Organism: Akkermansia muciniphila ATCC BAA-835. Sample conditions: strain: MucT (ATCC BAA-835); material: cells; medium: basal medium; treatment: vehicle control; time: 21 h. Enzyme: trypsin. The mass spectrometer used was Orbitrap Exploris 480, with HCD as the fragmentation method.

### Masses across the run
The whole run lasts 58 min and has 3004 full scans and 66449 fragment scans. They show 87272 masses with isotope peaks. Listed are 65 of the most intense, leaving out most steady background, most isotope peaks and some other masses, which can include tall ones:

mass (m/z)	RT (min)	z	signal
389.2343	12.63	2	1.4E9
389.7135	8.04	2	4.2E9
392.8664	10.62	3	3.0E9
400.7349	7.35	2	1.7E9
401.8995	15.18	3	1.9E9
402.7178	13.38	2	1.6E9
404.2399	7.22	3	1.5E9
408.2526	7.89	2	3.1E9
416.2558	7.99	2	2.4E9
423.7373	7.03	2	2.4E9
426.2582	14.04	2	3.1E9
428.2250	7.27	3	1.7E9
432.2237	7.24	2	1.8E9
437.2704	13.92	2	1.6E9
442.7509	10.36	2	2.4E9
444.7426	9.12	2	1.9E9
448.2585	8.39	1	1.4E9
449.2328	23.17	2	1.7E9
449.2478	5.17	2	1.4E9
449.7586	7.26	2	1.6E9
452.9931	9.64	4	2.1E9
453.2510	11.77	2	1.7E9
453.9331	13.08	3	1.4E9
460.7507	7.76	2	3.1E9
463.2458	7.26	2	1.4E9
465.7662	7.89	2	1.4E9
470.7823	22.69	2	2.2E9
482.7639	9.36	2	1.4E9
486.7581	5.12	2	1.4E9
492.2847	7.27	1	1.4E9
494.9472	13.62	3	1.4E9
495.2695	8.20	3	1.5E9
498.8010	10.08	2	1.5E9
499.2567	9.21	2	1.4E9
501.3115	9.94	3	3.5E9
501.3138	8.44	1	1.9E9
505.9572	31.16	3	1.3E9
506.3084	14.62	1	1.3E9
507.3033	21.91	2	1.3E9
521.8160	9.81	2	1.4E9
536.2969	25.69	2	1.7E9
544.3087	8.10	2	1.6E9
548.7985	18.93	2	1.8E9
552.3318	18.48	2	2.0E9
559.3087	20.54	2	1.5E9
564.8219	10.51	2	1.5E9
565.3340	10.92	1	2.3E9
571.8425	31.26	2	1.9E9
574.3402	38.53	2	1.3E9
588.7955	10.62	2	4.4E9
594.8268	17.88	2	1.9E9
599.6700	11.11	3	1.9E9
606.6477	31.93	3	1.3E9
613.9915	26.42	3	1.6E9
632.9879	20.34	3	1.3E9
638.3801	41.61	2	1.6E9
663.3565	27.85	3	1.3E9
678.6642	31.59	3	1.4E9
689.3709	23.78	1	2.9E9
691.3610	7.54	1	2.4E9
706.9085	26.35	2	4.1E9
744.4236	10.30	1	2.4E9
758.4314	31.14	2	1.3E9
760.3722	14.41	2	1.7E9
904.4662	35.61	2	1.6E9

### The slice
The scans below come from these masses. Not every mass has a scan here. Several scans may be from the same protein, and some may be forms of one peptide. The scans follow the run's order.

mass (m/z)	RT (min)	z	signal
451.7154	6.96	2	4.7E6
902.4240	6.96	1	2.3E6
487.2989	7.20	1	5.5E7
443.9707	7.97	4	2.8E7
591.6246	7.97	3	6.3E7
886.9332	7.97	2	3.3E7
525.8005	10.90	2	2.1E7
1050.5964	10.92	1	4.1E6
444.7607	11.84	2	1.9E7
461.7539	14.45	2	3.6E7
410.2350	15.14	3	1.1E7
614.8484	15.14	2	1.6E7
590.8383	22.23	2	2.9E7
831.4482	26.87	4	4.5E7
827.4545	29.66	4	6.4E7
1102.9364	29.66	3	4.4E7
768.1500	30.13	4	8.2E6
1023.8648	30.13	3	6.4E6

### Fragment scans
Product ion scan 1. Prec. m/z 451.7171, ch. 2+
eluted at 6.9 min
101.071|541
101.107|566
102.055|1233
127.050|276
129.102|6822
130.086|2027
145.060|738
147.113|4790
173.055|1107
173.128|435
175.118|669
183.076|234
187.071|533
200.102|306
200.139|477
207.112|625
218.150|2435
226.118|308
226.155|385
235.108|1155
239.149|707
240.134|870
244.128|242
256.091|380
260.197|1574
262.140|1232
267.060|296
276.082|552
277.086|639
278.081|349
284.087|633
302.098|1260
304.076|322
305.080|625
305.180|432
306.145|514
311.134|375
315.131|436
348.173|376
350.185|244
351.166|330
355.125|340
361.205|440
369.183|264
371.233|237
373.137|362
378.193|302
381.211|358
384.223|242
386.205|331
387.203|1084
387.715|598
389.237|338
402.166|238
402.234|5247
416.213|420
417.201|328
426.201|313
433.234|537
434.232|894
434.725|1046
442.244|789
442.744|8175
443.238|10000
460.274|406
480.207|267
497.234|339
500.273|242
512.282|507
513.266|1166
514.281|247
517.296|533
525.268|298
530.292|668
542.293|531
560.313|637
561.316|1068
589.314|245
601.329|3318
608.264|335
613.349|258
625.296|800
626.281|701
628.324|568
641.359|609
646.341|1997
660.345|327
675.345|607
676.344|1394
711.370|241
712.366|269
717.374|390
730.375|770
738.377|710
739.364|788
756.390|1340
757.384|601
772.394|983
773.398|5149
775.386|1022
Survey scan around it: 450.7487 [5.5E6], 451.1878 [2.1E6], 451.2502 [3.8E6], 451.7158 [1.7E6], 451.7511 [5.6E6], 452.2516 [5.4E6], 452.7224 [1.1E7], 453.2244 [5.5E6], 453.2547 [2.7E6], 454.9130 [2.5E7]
Likeliest peptide: DGEAQPSAK
ID confidence: secure, 99%
Source protein: Efflux transporter, RND family, MFP subunit (Amuc_2041, B2UP80)
Matched peaks:
* 101.071 = imm(Q)
* 101.107 = imm(K)
* 102.055 = imm(E)
* 129.102 = y1-H2O
* 130.086 = y1-NH3
* 145.060 = a2
* 147.113 = y1
* 173.055 = b2
* 200.139 = y2-H2O
* 218.150 = y2
* 284.087 = b3-H2O
* 302.098 = b3
* 305.180 = y3
* 355.125 = b4-H2O
* 373.137 = b4
* 384.223 = y4-H2O
* 402.234 = y4
* 426.201 = int(EAQP)
* 512.282 = y5-H2O
* 513.266 = y5-NH3
* 530.292 = y5
* 601.329 = y6
* 712.366 = y7-H2O
* 730.375 = y7
Likely also present: KGQEVVDK, charge 2, m/z 451.75; its peaks: y2 262.140, y3 361.205, y4 460.274, b5 542.293, y5 589.314, b6 641.359, y6 717.374, b7 756.390

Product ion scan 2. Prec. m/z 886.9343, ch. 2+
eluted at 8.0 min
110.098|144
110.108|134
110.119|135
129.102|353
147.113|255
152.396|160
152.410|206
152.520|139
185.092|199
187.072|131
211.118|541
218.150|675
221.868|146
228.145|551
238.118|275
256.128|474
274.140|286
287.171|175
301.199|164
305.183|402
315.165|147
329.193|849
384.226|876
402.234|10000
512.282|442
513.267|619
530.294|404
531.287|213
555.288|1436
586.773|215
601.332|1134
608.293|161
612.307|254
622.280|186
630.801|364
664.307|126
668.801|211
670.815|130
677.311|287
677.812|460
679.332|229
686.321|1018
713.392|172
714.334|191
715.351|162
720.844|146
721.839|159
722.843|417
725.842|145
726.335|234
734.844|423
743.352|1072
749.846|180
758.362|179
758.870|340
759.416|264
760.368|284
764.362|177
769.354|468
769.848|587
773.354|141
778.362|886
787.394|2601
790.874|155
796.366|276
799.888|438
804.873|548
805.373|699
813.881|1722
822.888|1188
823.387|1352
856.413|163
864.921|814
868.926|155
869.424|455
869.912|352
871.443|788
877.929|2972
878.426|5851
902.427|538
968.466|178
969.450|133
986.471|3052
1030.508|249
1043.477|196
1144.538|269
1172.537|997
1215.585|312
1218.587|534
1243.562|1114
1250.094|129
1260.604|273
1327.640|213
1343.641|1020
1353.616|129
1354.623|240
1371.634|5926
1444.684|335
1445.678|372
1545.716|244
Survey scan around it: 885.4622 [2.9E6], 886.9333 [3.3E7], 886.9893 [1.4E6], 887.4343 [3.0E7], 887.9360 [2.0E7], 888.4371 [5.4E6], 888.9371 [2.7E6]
Compared with scan 1, the neutral mass is about 870.43 Da heavier. Recurring here: scan 1's y1, y2, y3, y4, y5 and y6. Shifted by that mass: that scan's b2 to 1043.477 (b10 here), b3 to 1172.537 (b11 here), b4 to 1243.562 (b12 here).
Likeliest peptide: ARTPEGMKDGEAQPSAK
ID confidence: secure, 99%
Source protein: Efflux transporter, RND family, MFP subunit (Amuc_2041, B2UP80)
Matched peaks:
* 129.102 = y1-H2O
* 147.113 = y1
* 185.092 = int(PS)
* 187.072 = int(EG)
* 211.118 = b2-NH3
* 218.150 = y2
* 228.145 = b2
* 238.118 = int(PSA-H2O)
* 256.128 = int(PSA)
* 287.171 = y3-H2O
* 301.199 = a3
* 305.183 = y3
* 329.193 = b3
* 384.226 = y4-H2O
* 402.234 = y4
* 512.282 = y5-H2O
* 513.267 = y5-NH3
* 530.294 = y5
* 555.288 = b5
* 586.773 = b11++
* 601.332 = y6
* 612.307 = b6
* 622.280 = b12++
* 677.311 = b13-H2O++
* 677.812 = b13-NH3++
* 686.321 = b13++
* 714.334 = y14-NH3++
* 715.351 = a7
* 722.843 = y14++
* 725.842 = b14-H2O++
* 734.844 = b14++
* 743.352 = b7
* 764.362 = y15-H2O++
* 769.354 = b15-H2O++
* 769.848 = b15-NH3++
* 773.354 = y15++
* 778.362 = b15++
* 787.394 = y8
* 804.873 = b16-H2O++
* 805.373 = b16-NH3++
* 813.881 = b16++
* 871.443 = b8
* 877.929 = precursor-H2O++
* 878.426 = precursor-NH3++
* 902.427 = y9
* 968.466 = b9-H2O
* 969.450 = b9-NH3
* 986.471 = b9
* 1030.508 = y10
* 1043.477 = b10
* 1144.538 = y11-NH3
* 1172.537 = b11
* 1215.585 = a12
* 1218.587 = y12
* 1243.562 = b12
* 1343.641 = a13
* 1353.616 = b13-H2O
* 1354.623 = b13-NH3
* 1371.634 = b13
* 1444.684 = y14
* 1445.678 = y14 iso1
* 1545.716 = y15

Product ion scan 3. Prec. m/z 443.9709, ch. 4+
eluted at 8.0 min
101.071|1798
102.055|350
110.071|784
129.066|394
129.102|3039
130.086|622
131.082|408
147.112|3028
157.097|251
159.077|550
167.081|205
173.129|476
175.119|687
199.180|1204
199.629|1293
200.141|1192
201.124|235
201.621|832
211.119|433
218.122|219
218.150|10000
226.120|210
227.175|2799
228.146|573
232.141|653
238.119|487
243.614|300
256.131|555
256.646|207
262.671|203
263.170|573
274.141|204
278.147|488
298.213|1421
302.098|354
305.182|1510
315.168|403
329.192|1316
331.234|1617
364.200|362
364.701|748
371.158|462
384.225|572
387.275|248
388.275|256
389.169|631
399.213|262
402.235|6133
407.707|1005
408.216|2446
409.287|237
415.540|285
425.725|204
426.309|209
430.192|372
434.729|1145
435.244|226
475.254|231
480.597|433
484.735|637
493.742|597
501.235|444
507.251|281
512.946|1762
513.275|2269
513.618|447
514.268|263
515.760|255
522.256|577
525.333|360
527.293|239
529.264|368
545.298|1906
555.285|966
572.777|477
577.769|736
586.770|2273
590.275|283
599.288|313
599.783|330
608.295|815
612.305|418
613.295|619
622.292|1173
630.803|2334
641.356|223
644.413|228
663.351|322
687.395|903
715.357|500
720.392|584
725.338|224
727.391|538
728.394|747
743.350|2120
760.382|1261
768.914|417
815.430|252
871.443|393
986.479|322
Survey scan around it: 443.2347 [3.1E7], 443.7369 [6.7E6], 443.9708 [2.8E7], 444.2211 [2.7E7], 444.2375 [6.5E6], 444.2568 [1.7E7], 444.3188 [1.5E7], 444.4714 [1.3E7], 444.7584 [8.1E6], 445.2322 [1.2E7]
Same neutral mass as scan 2, at another charge and at about the same time. Shared peaks include scan 2's b8, b9, b11++, b12++, y1, y2, y3 and y4.
Likeliest peptide: ARTPEGMKDGEAQPSAK
ID confidence: secure, 99%
Source protein: Efflux transporter, RND family, MFP subunit (Amuc_2041, B2UP80)
Matched peaks:
* 101.071 = imm(Q)
* 102.055 = imm(E)
* 129.102 = y1-H2O
* 130.086 = y1-NH3
* 131.082 = int(SA-CO)
* 147.112 = y1
* 159.077 = int(SA)
* 200.141 = y2-H2O
* 201.124 = y2-NH3
* 201.621 = y4++
* 211.119 = b2-NH3
* 218.150 = y2
* 226.120 = int(QP)
* 228.146 = b2
* 238.119 = int(PSA-H2O)
* 256.131 = int(PSA)
* 256.646 = y5-H2O++
* 278.147 = b5++
* 302.098 = int(DGE)
* 305.182 = y3
* 329.192 = b3
* 384.225 = y4-H2O
* 402.235 = y4
* 430.192 = int(KDGE)
* 484.735 = b9-H2O++
* 493.742 = b9++
* 507.251 = y10-NH3++
* 513.275 = y5-NH3
* 515.760 = y10++
* 522.256 = b10++
* 527.293 = a5
* 555.285 = b5
* 572.777 = y11-NH3++
* 577.769 = b11-H2O++
* 586.770 = b11++
* 612.305 = b6
* 613.295 = b12-H2O++
* 622.292 = b12++
* 715.357 = a7
* 725.338 = b7-H2O
* 743.350 = b7
* 871.443 = b8
* 986.479 = b9

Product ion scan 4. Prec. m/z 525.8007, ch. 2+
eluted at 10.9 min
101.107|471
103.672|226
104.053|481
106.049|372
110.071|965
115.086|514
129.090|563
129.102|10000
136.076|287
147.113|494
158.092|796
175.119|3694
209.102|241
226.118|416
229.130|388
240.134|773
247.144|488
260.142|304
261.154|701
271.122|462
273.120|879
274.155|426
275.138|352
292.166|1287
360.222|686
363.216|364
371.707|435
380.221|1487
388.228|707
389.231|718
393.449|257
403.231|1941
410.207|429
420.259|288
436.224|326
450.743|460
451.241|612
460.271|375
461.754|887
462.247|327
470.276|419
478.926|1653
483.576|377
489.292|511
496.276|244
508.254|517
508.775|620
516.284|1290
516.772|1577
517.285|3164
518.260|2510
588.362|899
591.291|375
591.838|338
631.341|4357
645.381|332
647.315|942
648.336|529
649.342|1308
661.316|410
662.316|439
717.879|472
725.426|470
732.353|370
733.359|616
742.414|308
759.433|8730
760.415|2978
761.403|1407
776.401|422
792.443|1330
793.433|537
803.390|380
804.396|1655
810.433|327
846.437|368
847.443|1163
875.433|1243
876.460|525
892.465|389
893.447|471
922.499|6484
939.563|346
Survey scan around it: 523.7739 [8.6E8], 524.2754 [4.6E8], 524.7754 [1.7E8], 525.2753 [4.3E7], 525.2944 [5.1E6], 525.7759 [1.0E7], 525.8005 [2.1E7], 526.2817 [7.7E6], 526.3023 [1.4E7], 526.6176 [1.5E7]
Likeliest peptide: KYKLDVER
ID confidence: secure, 99%
Source protein: Efflux transporter, RND family, MFP subunit (Amuc_2041, B2UP80)
Matched peaks:
* 101.107 = a1
* 136.076 = imm(Y)
* 158.092 = y1-NH3
* 175.119 = y1
* 274.155 = b2-H2O
* 275.138 = b2-NH3
* 292.166 = b2
* 371.707 = y6-NH3++
* 380.221 = y6++
* 403.231 = y3
* 420.259 = b3
* 461.754 = y7++
* 517.285 = precursor-NH3++
* 518.260 = y4
* 631.341 = y5
* 742.414 = y6-NH3
* 759.433 = y6
* 922.499 = y7

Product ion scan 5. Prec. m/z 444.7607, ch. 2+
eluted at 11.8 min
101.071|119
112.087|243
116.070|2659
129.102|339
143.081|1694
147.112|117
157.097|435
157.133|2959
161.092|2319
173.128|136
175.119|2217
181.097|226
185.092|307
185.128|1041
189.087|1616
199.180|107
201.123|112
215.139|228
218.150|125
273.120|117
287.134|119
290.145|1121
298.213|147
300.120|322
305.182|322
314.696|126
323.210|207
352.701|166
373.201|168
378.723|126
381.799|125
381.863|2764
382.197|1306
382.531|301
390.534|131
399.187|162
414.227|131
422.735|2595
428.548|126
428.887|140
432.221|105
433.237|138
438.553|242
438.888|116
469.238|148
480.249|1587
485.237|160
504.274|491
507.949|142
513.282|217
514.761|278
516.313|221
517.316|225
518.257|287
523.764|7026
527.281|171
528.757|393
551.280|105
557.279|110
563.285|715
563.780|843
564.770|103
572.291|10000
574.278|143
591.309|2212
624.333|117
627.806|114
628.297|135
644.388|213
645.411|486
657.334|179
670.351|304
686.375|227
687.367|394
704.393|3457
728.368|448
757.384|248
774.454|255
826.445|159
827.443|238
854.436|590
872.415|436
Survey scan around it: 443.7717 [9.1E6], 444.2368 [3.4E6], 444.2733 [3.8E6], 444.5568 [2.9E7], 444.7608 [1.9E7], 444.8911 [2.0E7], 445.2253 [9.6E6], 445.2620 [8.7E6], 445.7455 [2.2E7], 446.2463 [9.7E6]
Likeliest peptide: AILSAQSAK
ID confidence: secure, 99%
Source protein: Efflux transporter, RND family, MFP subunit (Amuc_2041, B2UP80)
Matched peaks:
* 101.071 = imm(Q)
* 129.102 = y1-H2O
* 147.112 = y1
* 157.133 = a2
* 185.128 = b2
* 201.123 = y2-NH3
* 218.150 = y2
* 298.213 = b3
* 305.182 = y3
* 352.701 = y7++
* 433.237 = y4
* 504.274 = y5
* 574.278 = y6-NH3
* 591.309 = y6
* 686.375 = y7-H2O
* 687.367 = y7-NH3
* 704.393 = y7

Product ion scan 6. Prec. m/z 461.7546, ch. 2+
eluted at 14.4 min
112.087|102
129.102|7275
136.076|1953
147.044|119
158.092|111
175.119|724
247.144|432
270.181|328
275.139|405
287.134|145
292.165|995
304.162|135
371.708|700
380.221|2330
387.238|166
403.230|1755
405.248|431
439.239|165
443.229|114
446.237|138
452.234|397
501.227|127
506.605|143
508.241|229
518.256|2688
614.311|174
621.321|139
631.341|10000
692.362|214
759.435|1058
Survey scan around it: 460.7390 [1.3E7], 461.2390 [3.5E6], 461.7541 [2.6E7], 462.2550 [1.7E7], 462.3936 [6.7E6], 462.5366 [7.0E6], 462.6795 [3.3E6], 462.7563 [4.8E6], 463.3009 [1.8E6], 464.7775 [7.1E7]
Compared with scan 4, the neutral mass is about 128.09 Da lighter. The peaks in common include that scan's y1, y3, y4, y5, y6 and y6++. Shifted by that mass: scan 4's b3 to 292.165 (b2 here).
Likeliest peptide: YKLDVER
ID confidence: secure, 99%
Source protein: Efflux transporter, RND family, MFP subunit (Amuc_2041, B2UP80)
Matched peaks:
* 112.087 = imm(R-NH3)
* 136.076 = imm(Y)
* 158.092 = y1-NH3
* 175.119 = y1
* 275.139 = b2-NH3
* 287.134 = y2-NH3
* 292.165 = b2
* 304.162 = y2
* 371.708 = y6-NH3++
* 380.221 = y6++
* 387.238 = b3-H2O
* 403.230 = y3
* 405.248 = b3
* 501.227 = y4-NH3
* 518.256 = y4
* 614.311 = y5-NH3
* 631.341 = y5
* 759.435 = y6

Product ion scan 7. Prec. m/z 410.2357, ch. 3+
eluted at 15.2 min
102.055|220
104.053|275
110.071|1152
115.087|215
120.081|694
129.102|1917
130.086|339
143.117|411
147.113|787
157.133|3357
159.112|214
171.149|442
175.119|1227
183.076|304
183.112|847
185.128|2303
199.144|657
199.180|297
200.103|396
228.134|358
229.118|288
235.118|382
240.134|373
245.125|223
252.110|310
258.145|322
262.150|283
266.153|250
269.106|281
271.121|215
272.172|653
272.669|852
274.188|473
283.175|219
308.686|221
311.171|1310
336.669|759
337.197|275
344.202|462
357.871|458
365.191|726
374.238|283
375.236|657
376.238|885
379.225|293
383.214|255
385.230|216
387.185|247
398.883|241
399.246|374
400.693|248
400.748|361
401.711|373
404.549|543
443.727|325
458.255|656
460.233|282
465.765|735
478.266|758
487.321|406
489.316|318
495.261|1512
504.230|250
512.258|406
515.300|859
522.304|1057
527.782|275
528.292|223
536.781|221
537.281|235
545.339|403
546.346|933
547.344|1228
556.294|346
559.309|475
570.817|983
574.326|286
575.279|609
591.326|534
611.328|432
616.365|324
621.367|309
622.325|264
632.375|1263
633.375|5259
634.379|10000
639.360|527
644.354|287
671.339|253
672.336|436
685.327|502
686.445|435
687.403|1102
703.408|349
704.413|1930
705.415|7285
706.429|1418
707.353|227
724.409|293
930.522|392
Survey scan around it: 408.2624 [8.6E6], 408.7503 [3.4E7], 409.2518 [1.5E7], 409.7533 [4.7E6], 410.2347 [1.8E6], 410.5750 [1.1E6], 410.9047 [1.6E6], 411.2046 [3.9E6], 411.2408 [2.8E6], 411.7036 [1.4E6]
Likeliest peptide: AQVDEAKINLK
ID confidence: probable, 90%
Source protein: Efflux transporter, RND family, MFP subunit (Amuc_2041, B2UP80)
Matched peaks:
* 102.055 = imm(E)
* 129.102 = y1-H2O
* 130.086 = y1-NH3
* 147.113 = y1
* 183.076 = b2-NH3
* 200.103 = b2
* 374.238 = y3
* 399.246 = y7-H2O++
* 465.765 = y8++
* 487.321 = y4
* 515.300 = y9++
* 570.817 = y10-NH3++
* 686.445 = y6
* 930.522 = y8

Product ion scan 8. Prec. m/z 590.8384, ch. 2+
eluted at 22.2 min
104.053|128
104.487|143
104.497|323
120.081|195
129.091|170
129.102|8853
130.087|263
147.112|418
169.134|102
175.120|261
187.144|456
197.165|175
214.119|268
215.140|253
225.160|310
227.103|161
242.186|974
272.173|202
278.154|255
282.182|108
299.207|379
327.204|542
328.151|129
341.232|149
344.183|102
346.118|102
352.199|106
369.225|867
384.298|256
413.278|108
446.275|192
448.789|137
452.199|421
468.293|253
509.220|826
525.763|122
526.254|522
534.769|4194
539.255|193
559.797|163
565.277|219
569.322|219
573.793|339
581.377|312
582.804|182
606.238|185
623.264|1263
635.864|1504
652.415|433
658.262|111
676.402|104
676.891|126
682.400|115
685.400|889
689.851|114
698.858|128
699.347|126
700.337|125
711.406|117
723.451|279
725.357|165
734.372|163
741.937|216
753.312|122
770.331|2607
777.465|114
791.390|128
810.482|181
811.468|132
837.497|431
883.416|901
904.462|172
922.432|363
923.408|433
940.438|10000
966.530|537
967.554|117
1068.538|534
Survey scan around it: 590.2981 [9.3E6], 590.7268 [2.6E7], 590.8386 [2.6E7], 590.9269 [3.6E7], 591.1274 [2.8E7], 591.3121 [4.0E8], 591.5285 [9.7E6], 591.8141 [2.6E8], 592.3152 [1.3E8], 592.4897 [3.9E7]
Likeliest peptide: TLENAALVPPR
ID confidence: probable, 90%
Source protein: Efflux transporter, RND family, MFP subunit (Amuc_2041, B2UP80)
Matched peaks:
* 175.120 = y1
* 187.144 = a2
* 215.140 = b2
* 272.173 = y2
* 344.183 = b3
* 352.199 = y3-NH3
* 369.225 = y3
* 468.293 = y4
* 581.377 = y5
* 652.415 = y6
* 723.451 = y7
* 837.497 = y8
* 966.530 = y9

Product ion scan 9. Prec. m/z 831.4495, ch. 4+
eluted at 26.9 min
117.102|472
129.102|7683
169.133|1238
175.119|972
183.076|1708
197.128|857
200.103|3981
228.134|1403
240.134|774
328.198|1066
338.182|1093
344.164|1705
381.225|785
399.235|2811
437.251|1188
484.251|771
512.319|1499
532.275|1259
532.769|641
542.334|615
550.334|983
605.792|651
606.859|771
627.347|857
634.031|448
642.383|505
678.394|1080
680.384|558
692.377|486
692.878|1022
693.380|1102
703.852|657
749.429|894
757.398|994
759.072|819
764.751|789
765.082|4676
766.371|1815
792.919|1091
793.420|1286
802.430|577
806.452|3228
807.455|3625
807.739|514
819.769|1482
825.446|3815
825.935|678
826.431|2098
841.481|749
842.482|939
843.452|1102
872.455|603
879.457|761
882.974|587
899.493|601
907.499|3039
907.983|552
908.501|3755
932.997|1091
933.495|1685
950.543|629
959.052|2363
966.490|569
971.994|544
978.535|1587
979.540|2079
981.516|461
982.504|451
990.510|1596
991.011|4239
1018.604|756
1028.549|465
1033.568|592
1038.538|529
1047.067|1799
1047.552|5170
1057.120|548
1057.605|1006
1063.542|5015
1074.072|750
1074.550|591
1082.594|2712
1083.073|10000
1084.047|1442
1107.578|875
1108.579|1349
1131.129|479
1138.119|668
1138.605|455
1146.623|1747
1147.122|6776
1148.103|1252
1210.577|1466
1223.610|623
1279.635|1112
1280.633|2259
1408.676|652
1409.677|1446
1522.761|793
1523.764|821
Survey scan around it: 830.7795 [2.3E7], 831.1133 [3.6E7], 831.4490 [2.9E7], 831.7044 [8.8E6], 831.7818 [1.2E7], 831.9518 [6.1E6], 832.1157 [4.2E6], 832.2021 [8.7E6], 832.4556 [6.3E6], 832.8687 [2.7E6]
Likeliest peptide: VQGQAPVKPLPYKPVVSQPVM[Oxidation]PSIGAQSFEK
ID confidence: probable, 90%
Source protein: Efflux transporter, RND family, MFP subunit (Amuc_2041, B2UP80)
Matched peaks:
* 129.102 = y1-H2O
* 228.134 = b2
* 484.251 = b5
* 532.275 = y10++
* 605.792 = y11++
* 703.852 = y13++
* 766.371 = y7
* 879.457 = y8
* 950.543 = b18-NH3++
* 959.052 = b18++
* 966.490 = y9
* 1018.604 = b10
* 1057.120 = b20++
* 1063.542 = y10
* 1210.577 = y11
Likely also present: AQKAIDTLKLEGDEATGAQIVYR, charge 3, m/z 830.78; its peaks: y1 175.119, b2 200.103, b3 328.198, y2 338.182, b4 399.235, y3 437.251, b5 512.319, y4 550.334, b6 627.347, y5 678.394, y6 749.429, y7 806.452, b8 841.481, y8 907.499, y9 978.535, y10 1107.578, y12 1279.635, y13 1408.676

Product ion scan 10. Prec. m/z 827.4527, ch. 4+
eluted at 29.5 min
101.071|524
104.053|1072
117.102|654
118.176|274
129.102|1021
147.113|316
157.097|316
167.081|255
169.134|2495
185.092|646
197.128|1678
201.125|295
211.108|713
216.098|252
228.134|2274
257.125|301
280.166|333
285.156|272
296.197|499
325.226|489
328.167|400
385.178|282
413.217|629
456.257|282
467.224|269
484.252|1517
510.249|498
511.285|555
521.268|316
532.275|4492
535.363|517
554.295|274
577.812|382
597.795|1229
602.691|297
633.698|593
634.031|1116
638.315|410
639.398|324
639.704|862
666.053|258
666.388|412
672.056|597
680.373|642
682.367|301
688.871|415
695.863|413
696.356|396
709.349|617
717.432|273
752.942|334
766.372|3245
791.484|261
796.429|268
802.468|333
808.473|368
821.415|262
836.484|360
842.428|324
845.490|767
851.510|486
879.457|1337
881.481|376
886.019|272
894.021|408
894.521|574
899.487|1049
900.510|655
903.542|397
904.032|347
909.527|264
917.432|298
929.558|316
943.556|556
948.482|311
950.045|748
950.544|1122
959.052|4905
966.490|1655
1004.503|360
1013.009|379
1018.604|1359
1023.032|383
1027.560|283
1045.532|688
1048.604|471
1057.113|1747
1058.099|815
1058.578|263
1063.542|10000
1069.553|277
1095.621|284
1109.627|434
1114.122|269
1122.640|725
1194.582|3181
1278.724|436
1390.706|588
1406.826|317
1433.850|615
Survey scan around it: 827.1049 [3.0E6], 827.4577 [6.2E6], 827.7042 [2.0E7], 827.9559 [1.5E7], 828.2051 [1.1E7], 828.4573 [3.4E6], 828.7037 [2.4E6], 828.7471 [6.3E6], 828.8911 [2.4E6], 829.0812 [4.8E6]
Against scan 9, this peptide measures about 15.99 Da lighter. The peaks in common include scan 9's b10, b18++, b20++, y7, y8, y9, y10 and y10++. Moved by the same mass, divided by the ion's charge: that scan's y11 to 1194.582, y11++ to 597.795.
Likeliest peptide: VQGQAPVKPLPYKPVVSQPVMPSIGAQSFEK
ID confidence: secure, 99%
Source protein: Efflux transporter, RND family, MFP subunit (Amuc_2041, B2UP80)
Matched peaks:
* 101.071 = imm(Q)
* 104.053 = imm(M)
* 129.102 = y1-H2O
* 147.113 = y1
* 157.097 = int(PS-CO)
* 167.081 = int(PS-H2O)
* 169.134 = int(PV-CO)
* 185.092 = int(PS)
* 197.128 = int(PV)
* 201.125 = int(SI)
* 211.108 = b2-NH3
* 216.098 = int(SQ)
* 228.134 = b2
* 257.125 = int(GQA)
* 285.156 = b3
* 296.197 = int(PVV)
* 325.226 = int(PVK)
* 328.167 = int(PVM)
* 413.217 = b4
* 456.257 = a5
* 467.224 = b5-NH3
* 484.252 = b5
* 511.285 = int(PVVSQ)
* 532.275 = y10++
* 535.363 = int(PVKPL)
* 554.295 = int(PSIGAQ)
* 597.795 = y11++
* 638.315 = y5
* 639.704 = b18+++
* 672.056 = b19+++
* 680.373 = b7
* 709.349 = y6
* 766.372 = y7
* 808.473 = b8
* 851.510 = b16++
* 879.457 = y8
* 886.019 = b17-H2O++
* 948.482 = y9-H2O
* 950.045 = b18-H2O++
* 950.544 = b18-NH3++
* 959.052 = b18++
* 966.490 = y9
* 1018.604 = b10
* 1045.532 = y10-H2O
* 1048.604 = b20-NH3++
* 1057.113 = b20++
* 1063.542 = y10
* 1114.122 = b21-NH3++
* 1122.640 = b21++
* 1194.582 = y11
* 1278.724 = b12
* 1390.706 = y13
* 1406.826 = b13

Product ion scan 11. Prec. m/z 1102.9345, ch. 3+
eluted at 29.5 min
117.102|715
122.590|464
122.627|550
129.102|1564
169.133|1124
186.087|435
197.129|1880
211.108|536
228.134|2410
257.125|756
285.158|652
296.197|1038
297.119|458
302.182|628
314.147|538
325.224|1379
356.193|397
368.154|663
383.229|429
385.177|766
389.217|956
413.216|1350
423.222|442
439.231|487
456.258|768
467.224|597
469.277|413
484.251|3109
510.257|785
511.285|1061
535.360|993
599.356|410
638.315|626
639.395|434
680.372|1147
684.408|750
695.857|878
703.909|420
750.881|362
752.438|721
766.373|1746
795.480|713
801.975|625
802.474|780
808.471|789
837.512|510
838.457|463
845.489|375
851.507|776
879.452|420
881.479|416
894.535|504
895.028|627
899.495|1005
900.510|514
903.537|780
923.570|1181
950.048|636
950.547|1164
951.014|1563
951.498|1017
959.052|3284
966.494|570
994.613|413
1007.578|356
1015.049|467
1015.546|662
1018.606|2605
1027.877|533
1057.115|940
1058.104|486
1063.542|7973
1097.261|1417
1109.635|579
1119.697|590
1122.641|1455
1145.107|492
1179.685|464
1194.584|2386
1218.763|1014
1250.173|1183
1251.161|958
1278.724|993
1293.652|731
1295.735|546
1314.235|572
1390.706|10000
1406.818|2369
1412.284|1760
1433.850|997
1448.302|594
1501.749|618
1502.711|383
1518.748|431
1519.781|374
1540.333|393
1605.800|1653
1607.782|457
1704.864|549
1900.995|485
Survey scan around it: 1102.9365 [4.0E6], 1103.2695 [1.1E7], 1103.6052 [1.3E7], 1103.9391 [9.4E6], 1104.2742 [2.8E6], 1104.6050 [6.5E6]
The same neutral mass as scan 10, at another charge and at about the same time. Recurring here: that scan's b21++, y5, y7, y8, y9, y10, y11 and y13.
Likeliest peptide: VQGQAPVKPLPYKPVVSQPVMPSIGAQSFEK
ID confidence: secure, 99%
Source protein: Efflux transporter, RND family, MFP subunit (Amuc_2041, B2UP80)
Matched peaks:
* 129.102 = y1-H2O
* 169.133 = int(PV-CO)
* 186.087 = int(QG)
* 197.129 = int(PV)
* 211.108 = b2-NH3
* 228.134 = b2
* 257.125 = int(GQA)
* 285.158 = b3
* 296.197 = int(PVV)
* 314.147 = int(QGQ)
* 325.224 = int(PVK)
* 383.229 = int(PVVS)
* 389.217 = int(PYK)
* 413.216 = b4
* 423.222 = y3
* 456.258 = a5
* 467.224 = b5-NH3
* 484.251 = b5
* 510.257 = y4
* 511.285 = int(PVVSQ)
* 535.360 = int(PVKPL)
* 599.356 = int(PLPYK)
* 638.315 = y5
* 680.372 = b7
* 684.408 = int(PYKPVV)
* 695.857 = y13++
* 703.909 = b13++
* 750.881 = y14-H2O++
* 752.438 = b14++
* 766.373 = y7
* 801.975 = b15++
* 802.474 = b15++ iso1
* 808.471 = b8
* 851.507 = b16++
* 879.452 = y8
* 895.028 = b17++
* 950.048 = b18-H2O++
* 950.547 = b18-NH3++
* 959.052 = b18++
* 966.494 = y9
* 1007.578 = b19++
* 1015.049 = y19++
* 1015.546 = y19++ iso1
* 1018.606 = b10
* 1057.115 = b20++
* 1063.542 = y10
* 1097.261 = precursor-NH3+++
* 1122.641 = b21++
* 1145.107 = y21++
* 1194.584 = y11
* 1250.173 = y23++
* 1278.724 = b12
* 1293.652 = y12
* 1314.235 = y24++
* 1390.706 = y13
* 1406.818 = b13
* 1412.284 = y26++
* 1501.749 = y14-NH3
* 1518.748 = y14
* 1540.333 = y29++
* 1605.800 = y15
* 1704.864 = y16
* 1900.995 = y18

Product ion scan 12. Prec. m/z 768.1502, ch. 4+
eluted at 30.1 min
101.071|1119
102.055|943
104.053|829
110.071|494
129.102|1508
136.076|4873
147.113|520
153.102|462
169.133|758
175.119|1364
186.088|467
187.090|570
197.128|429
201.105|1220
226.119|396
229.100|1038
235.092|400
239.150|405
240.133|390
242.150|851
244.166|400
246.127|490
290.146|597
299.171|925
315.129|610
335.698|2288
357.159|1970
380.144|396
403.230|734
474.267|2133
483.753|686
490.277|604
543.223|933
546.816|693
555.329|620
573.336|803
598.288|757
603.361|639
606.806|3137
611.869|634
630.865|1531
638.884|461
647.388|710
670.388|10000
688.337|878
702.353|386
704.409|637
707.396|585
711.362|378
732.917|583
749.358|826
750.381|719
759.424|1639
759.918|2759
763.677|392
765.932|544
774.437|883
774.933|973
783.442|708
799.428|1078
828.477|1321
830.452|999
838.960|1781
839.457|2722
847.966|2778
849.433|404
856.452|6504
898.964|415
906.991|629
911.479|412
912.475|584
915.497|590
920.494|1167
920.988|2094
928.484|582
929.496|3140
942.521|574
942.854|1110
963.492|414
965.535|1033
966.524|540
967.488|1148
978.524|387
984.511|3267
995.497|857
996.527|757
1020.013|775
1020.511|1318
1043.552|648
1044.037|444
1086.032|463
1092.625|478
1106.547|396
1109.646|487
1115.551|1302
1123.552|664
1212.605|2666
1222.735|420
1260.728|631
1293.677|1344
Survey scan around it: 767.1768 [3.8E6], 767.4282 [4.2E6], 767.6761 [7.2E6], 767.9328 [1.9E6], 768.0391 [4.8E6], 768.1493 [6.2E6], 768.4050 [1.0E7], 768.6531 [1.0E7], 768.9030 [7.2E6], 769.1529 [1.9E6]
Likeliest peptide: QKHLKFDVILANGTEYPMQGEPVAIDR
ID confidence: uncertain, 50%
Runners-up: QKHIKFDVILANGTEYPMQGEPVAIDR (uncertain, 50%)
Source protein: Efflux transporter, RND family, MFP subunit (Amuc_2041, B2UP80)
Matched peaks under the best match:
* 101.071 = a1
* 102.055 = imm(E)
* 104.053 = imm(M)
* 110.071 = imm(H)
* 136.076 = imm(Y)
* 169.133 = int(PV-CO)
* 175.119 = y1
* 186.088 = int(AN)
* 197.128 = int(PV)
* 201.105 = int(PM-CO)
* 229.100 = int(PM)
* 239.150 = b2-H2O
* 240.133 = b2-NH3
* 290.146 = y2
* 315.129 = int(QGE)
* 335.698 = y6++
* 357.159 = int(PMQ)
* 403.230 = y3
* 474.267 = y4
* 483.753 = y9-H2O++
* 490.277 = b4-NH3
* 543.223 = int(PMQGE)
* 546.816 = b9-NH3++
* 555.329 = b9++
* 573.336 = y5
* 598.288 = y11-NH3++
* 603.361 = b10-NH3++
* 606.806 = y11++
* 611.869 = b10++
* 647.388 = b11++
* 670.388 = y6
* 688.337 = y12++
* 704.409 = b12++
* 732.917 = b13++
* 774.437 = b14-H2O++
* 774.933 = b14-NH3++
* 783.442 = b14++
* 799.428 = y7
* 838.960 = b15-H2O++
* 839.457 = b15-NH3++
* 847.966 = b15++
* 856.452 = y8
* 920.494 = b16-H2O++
* 920.988 = b16-NH3++
* 929.496 = b16++
* 967.488 = y9-NH3
* 984.511 = y9
* 1043.552 = b18++
* 1092.625 = b9-NH3
* 1109.646 = b9
* 1115.551 = y10
* 1212.605 = y11
* 1222.735 = b10
Likely also present: IQGLQFVNTMQQK, charge 2, m/z 767.91; its peaks: y1 147.113, b2 242.150, b3 299.171, y6 749.358, y8 995.497, y9 1123.552

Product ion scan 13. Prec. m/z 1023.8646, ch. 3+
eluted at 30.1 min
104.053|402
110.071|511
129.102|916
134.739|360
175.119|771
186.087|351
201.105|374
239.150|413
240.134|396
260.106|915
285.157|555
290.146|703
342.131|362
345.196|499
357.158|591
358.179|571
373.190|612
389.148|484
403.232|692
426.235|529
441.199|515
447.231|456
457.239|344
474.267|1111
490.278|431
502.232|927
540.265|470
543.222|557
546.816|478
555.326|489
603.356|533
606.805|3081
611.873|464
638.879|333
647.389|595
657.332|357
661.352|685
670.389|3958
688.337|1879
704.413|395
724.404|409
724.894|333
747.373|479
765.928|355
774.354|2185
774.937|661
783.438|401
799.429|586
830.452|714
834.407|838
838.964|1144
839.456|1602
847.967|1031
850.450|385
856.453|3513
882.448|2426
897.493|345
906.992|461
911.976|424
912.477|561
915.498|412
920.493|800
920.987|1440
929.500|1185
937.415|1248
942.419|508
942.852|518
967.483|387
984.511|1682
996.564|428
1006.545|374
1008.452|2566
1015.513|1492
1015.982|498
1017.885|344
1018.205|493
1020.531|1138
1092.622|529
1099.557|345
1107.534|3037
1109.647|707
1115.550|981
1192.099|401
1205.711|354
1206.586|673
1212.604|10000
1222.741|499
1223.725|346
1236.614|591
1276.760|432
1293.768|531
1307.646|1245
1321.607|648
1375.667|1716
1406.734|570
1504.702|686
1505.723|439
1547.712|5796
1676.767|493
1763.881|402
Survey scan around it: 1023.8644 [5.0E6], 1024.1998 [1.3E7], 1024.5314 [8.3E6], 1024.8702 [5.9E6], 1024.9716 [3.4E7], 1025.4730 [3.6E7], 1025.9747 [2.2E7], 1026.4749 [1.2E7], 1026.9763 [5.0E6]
Likeliest peptide: QKHLKFDVILANGTEYPMQGEPVAIDR
ID confidence: uncertain, 50%
Runners-up: QKHIKFDVILANGTEYPMQGEPVAIDR (uncertain, 50%)
Source protein: Efflux transporter, RND family, MFP subunit (Amuc_2041, B2UP80)
Matched peaks under the best match:
* 104.053 = imm(M)
* 110.071 = imm(H)
* 175.119 = y1
* 239.150 = b2-H2O
* 240.134 = b2-NH3
* 260.106 = int(MQ)
* 290.146 = y2
* 357.158 = int(PMQ)
* 403.232 = y3
* 457.239 = y4-NH3
* 474.267 = y4
* 490.278 = b4-NH3
* 543.222 = int(PMQGE)
* 546.816 = b9-NH3++
* 555.326 = b9++
* 603.356 = b10-NH3++
* 606.805 = y11++
* 611.873 = b10++
* 638.879 = b11-NH3++
* 647.389 = b11++
* 670.389 = y6
* 688.337 = y12++
* 704.413 = b12++
* 724.404 = b13-NH3++
* 774.937 = b14-NH3++
* 783.438 = b14++
* 799.429 = y7
* 838.964 = b15-H2O++
* 839.456 = b15-NH3++
* 847.967 = b15++
* 856.453 = y8
* 897.493 = b7
* 920.493 = b16-H2O++
* 920.987 = b16-NH3++
* 929.500 = b16++
* 967.483 = y9-NH3
* 984.511 = y9
* 996.564 = b8
* 1092.622 = b9-NH3
* 1109.647 = b9
* 1115.550 = y10
* 1192.099 = b21-NH3++
* 1205.711 = b10-NH3
* 1212.604 = y11
* 1222.741 = b10
* 1293.768 = b11
* 1375.667 = y12
* 1504.702 = y13
Likely also present: QGVPLM[Oxidation]VAESPYVGTGIEGK, charge 2, m/z 1024.52; its peaks: b2 186.087, b3 285.157, y7 661.352, y10 1020.531, y12 1236.614, y13 1307.646, y17 1763.881

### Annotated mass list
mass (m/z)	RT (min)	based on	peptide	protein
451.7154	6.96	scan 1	DGEAQPSAK	Efflux transporter, RND family, MFP subunit (B2UP80)
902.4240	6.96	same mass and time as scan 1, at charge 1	DGEAQPSAK	Efflux transporter, RND family, MFP subunit (B2UP80)
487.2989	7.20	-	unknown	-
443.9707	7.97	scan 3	ARTPEGMKDGEAQPSAK	Efflux transporter, RND family, MFP subunit (B2UP80)
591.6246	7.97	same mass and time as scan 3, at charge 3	ARTPEGMKDGEAQPSAK	Efflux transporter, RND family, MFP subunit (B2UP80)
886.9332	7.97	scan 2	ARTPEGMKDGEAQPSAK	Efflux transporter, RND family, MFP subunit (B2UP80)
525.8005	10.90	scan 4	KYKLDVER	Efflux transporter, RND family, MFP subunit (B2UP80)
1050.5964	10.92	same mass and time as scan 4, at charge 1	KYKLDVER	Efflux transporter, RND family, MFP subunit (B2UP80)
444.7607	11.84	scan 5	AILSAQSAK	Efflux transporter, RND family, MFP subunit (B2UP80)
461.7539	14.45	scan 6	YKLDVER	Efflux transporter, RND family, MFP subunit (B2UP80)
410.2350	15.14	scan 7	AQVDEAKINLK	Efflux transporter, RND family, MFP subunit (B2UP80)
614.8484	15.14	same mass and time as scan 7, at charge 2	AQVDEAKINLK	Efflux transporter, RND family, MFP subunit (B2UP80)
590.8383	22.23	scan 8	TLENAALVPPR	Efflux transporter, RND family, MFP subunit (B2UP80)
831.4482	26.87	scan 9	VQGQAPVKPLPYKPVVSQPVM[Oxidation]PSIGAQSFEK	Efflux transporter, RND family, MFP subunit (B2UP80)
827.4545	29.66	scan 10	VQGQAPVKPLPYKPVVSQPVMPSIGAQSFEK	Efflux transporter, RND family, MFP subunit (B2UP80)
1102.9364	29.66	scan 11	VQGQAPVKPLPYKPVVSQPVMPSIGAQSFEK	Efflux transporter, RND family, MFP subunit (B2UP80)
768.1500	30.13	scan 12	QKHLKFDVILANGTEYPMQGEPVAIDR (I or L uncertain)	Efflux transporter, RND family, MFP subunit (B2UP80)
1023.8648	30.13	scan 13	QKHLKFDVILANGTEYPMQGEPVAIDR (I or L uncertain)	Efflux transporter, RND family, MFP subunit (B2UP80)

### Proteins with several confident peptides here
- Scans 1, 2, 3, 4, 5, 6, 7, 8, 9, 10, 11, 12 and 13: 9 peptides of Efflux transporter, RND family, MFP subunit (Amuc_2041, B2UP80). These scans cover residues 123-130, 164-174, 236-262, 298-317 and 372-419 of its 419 residues.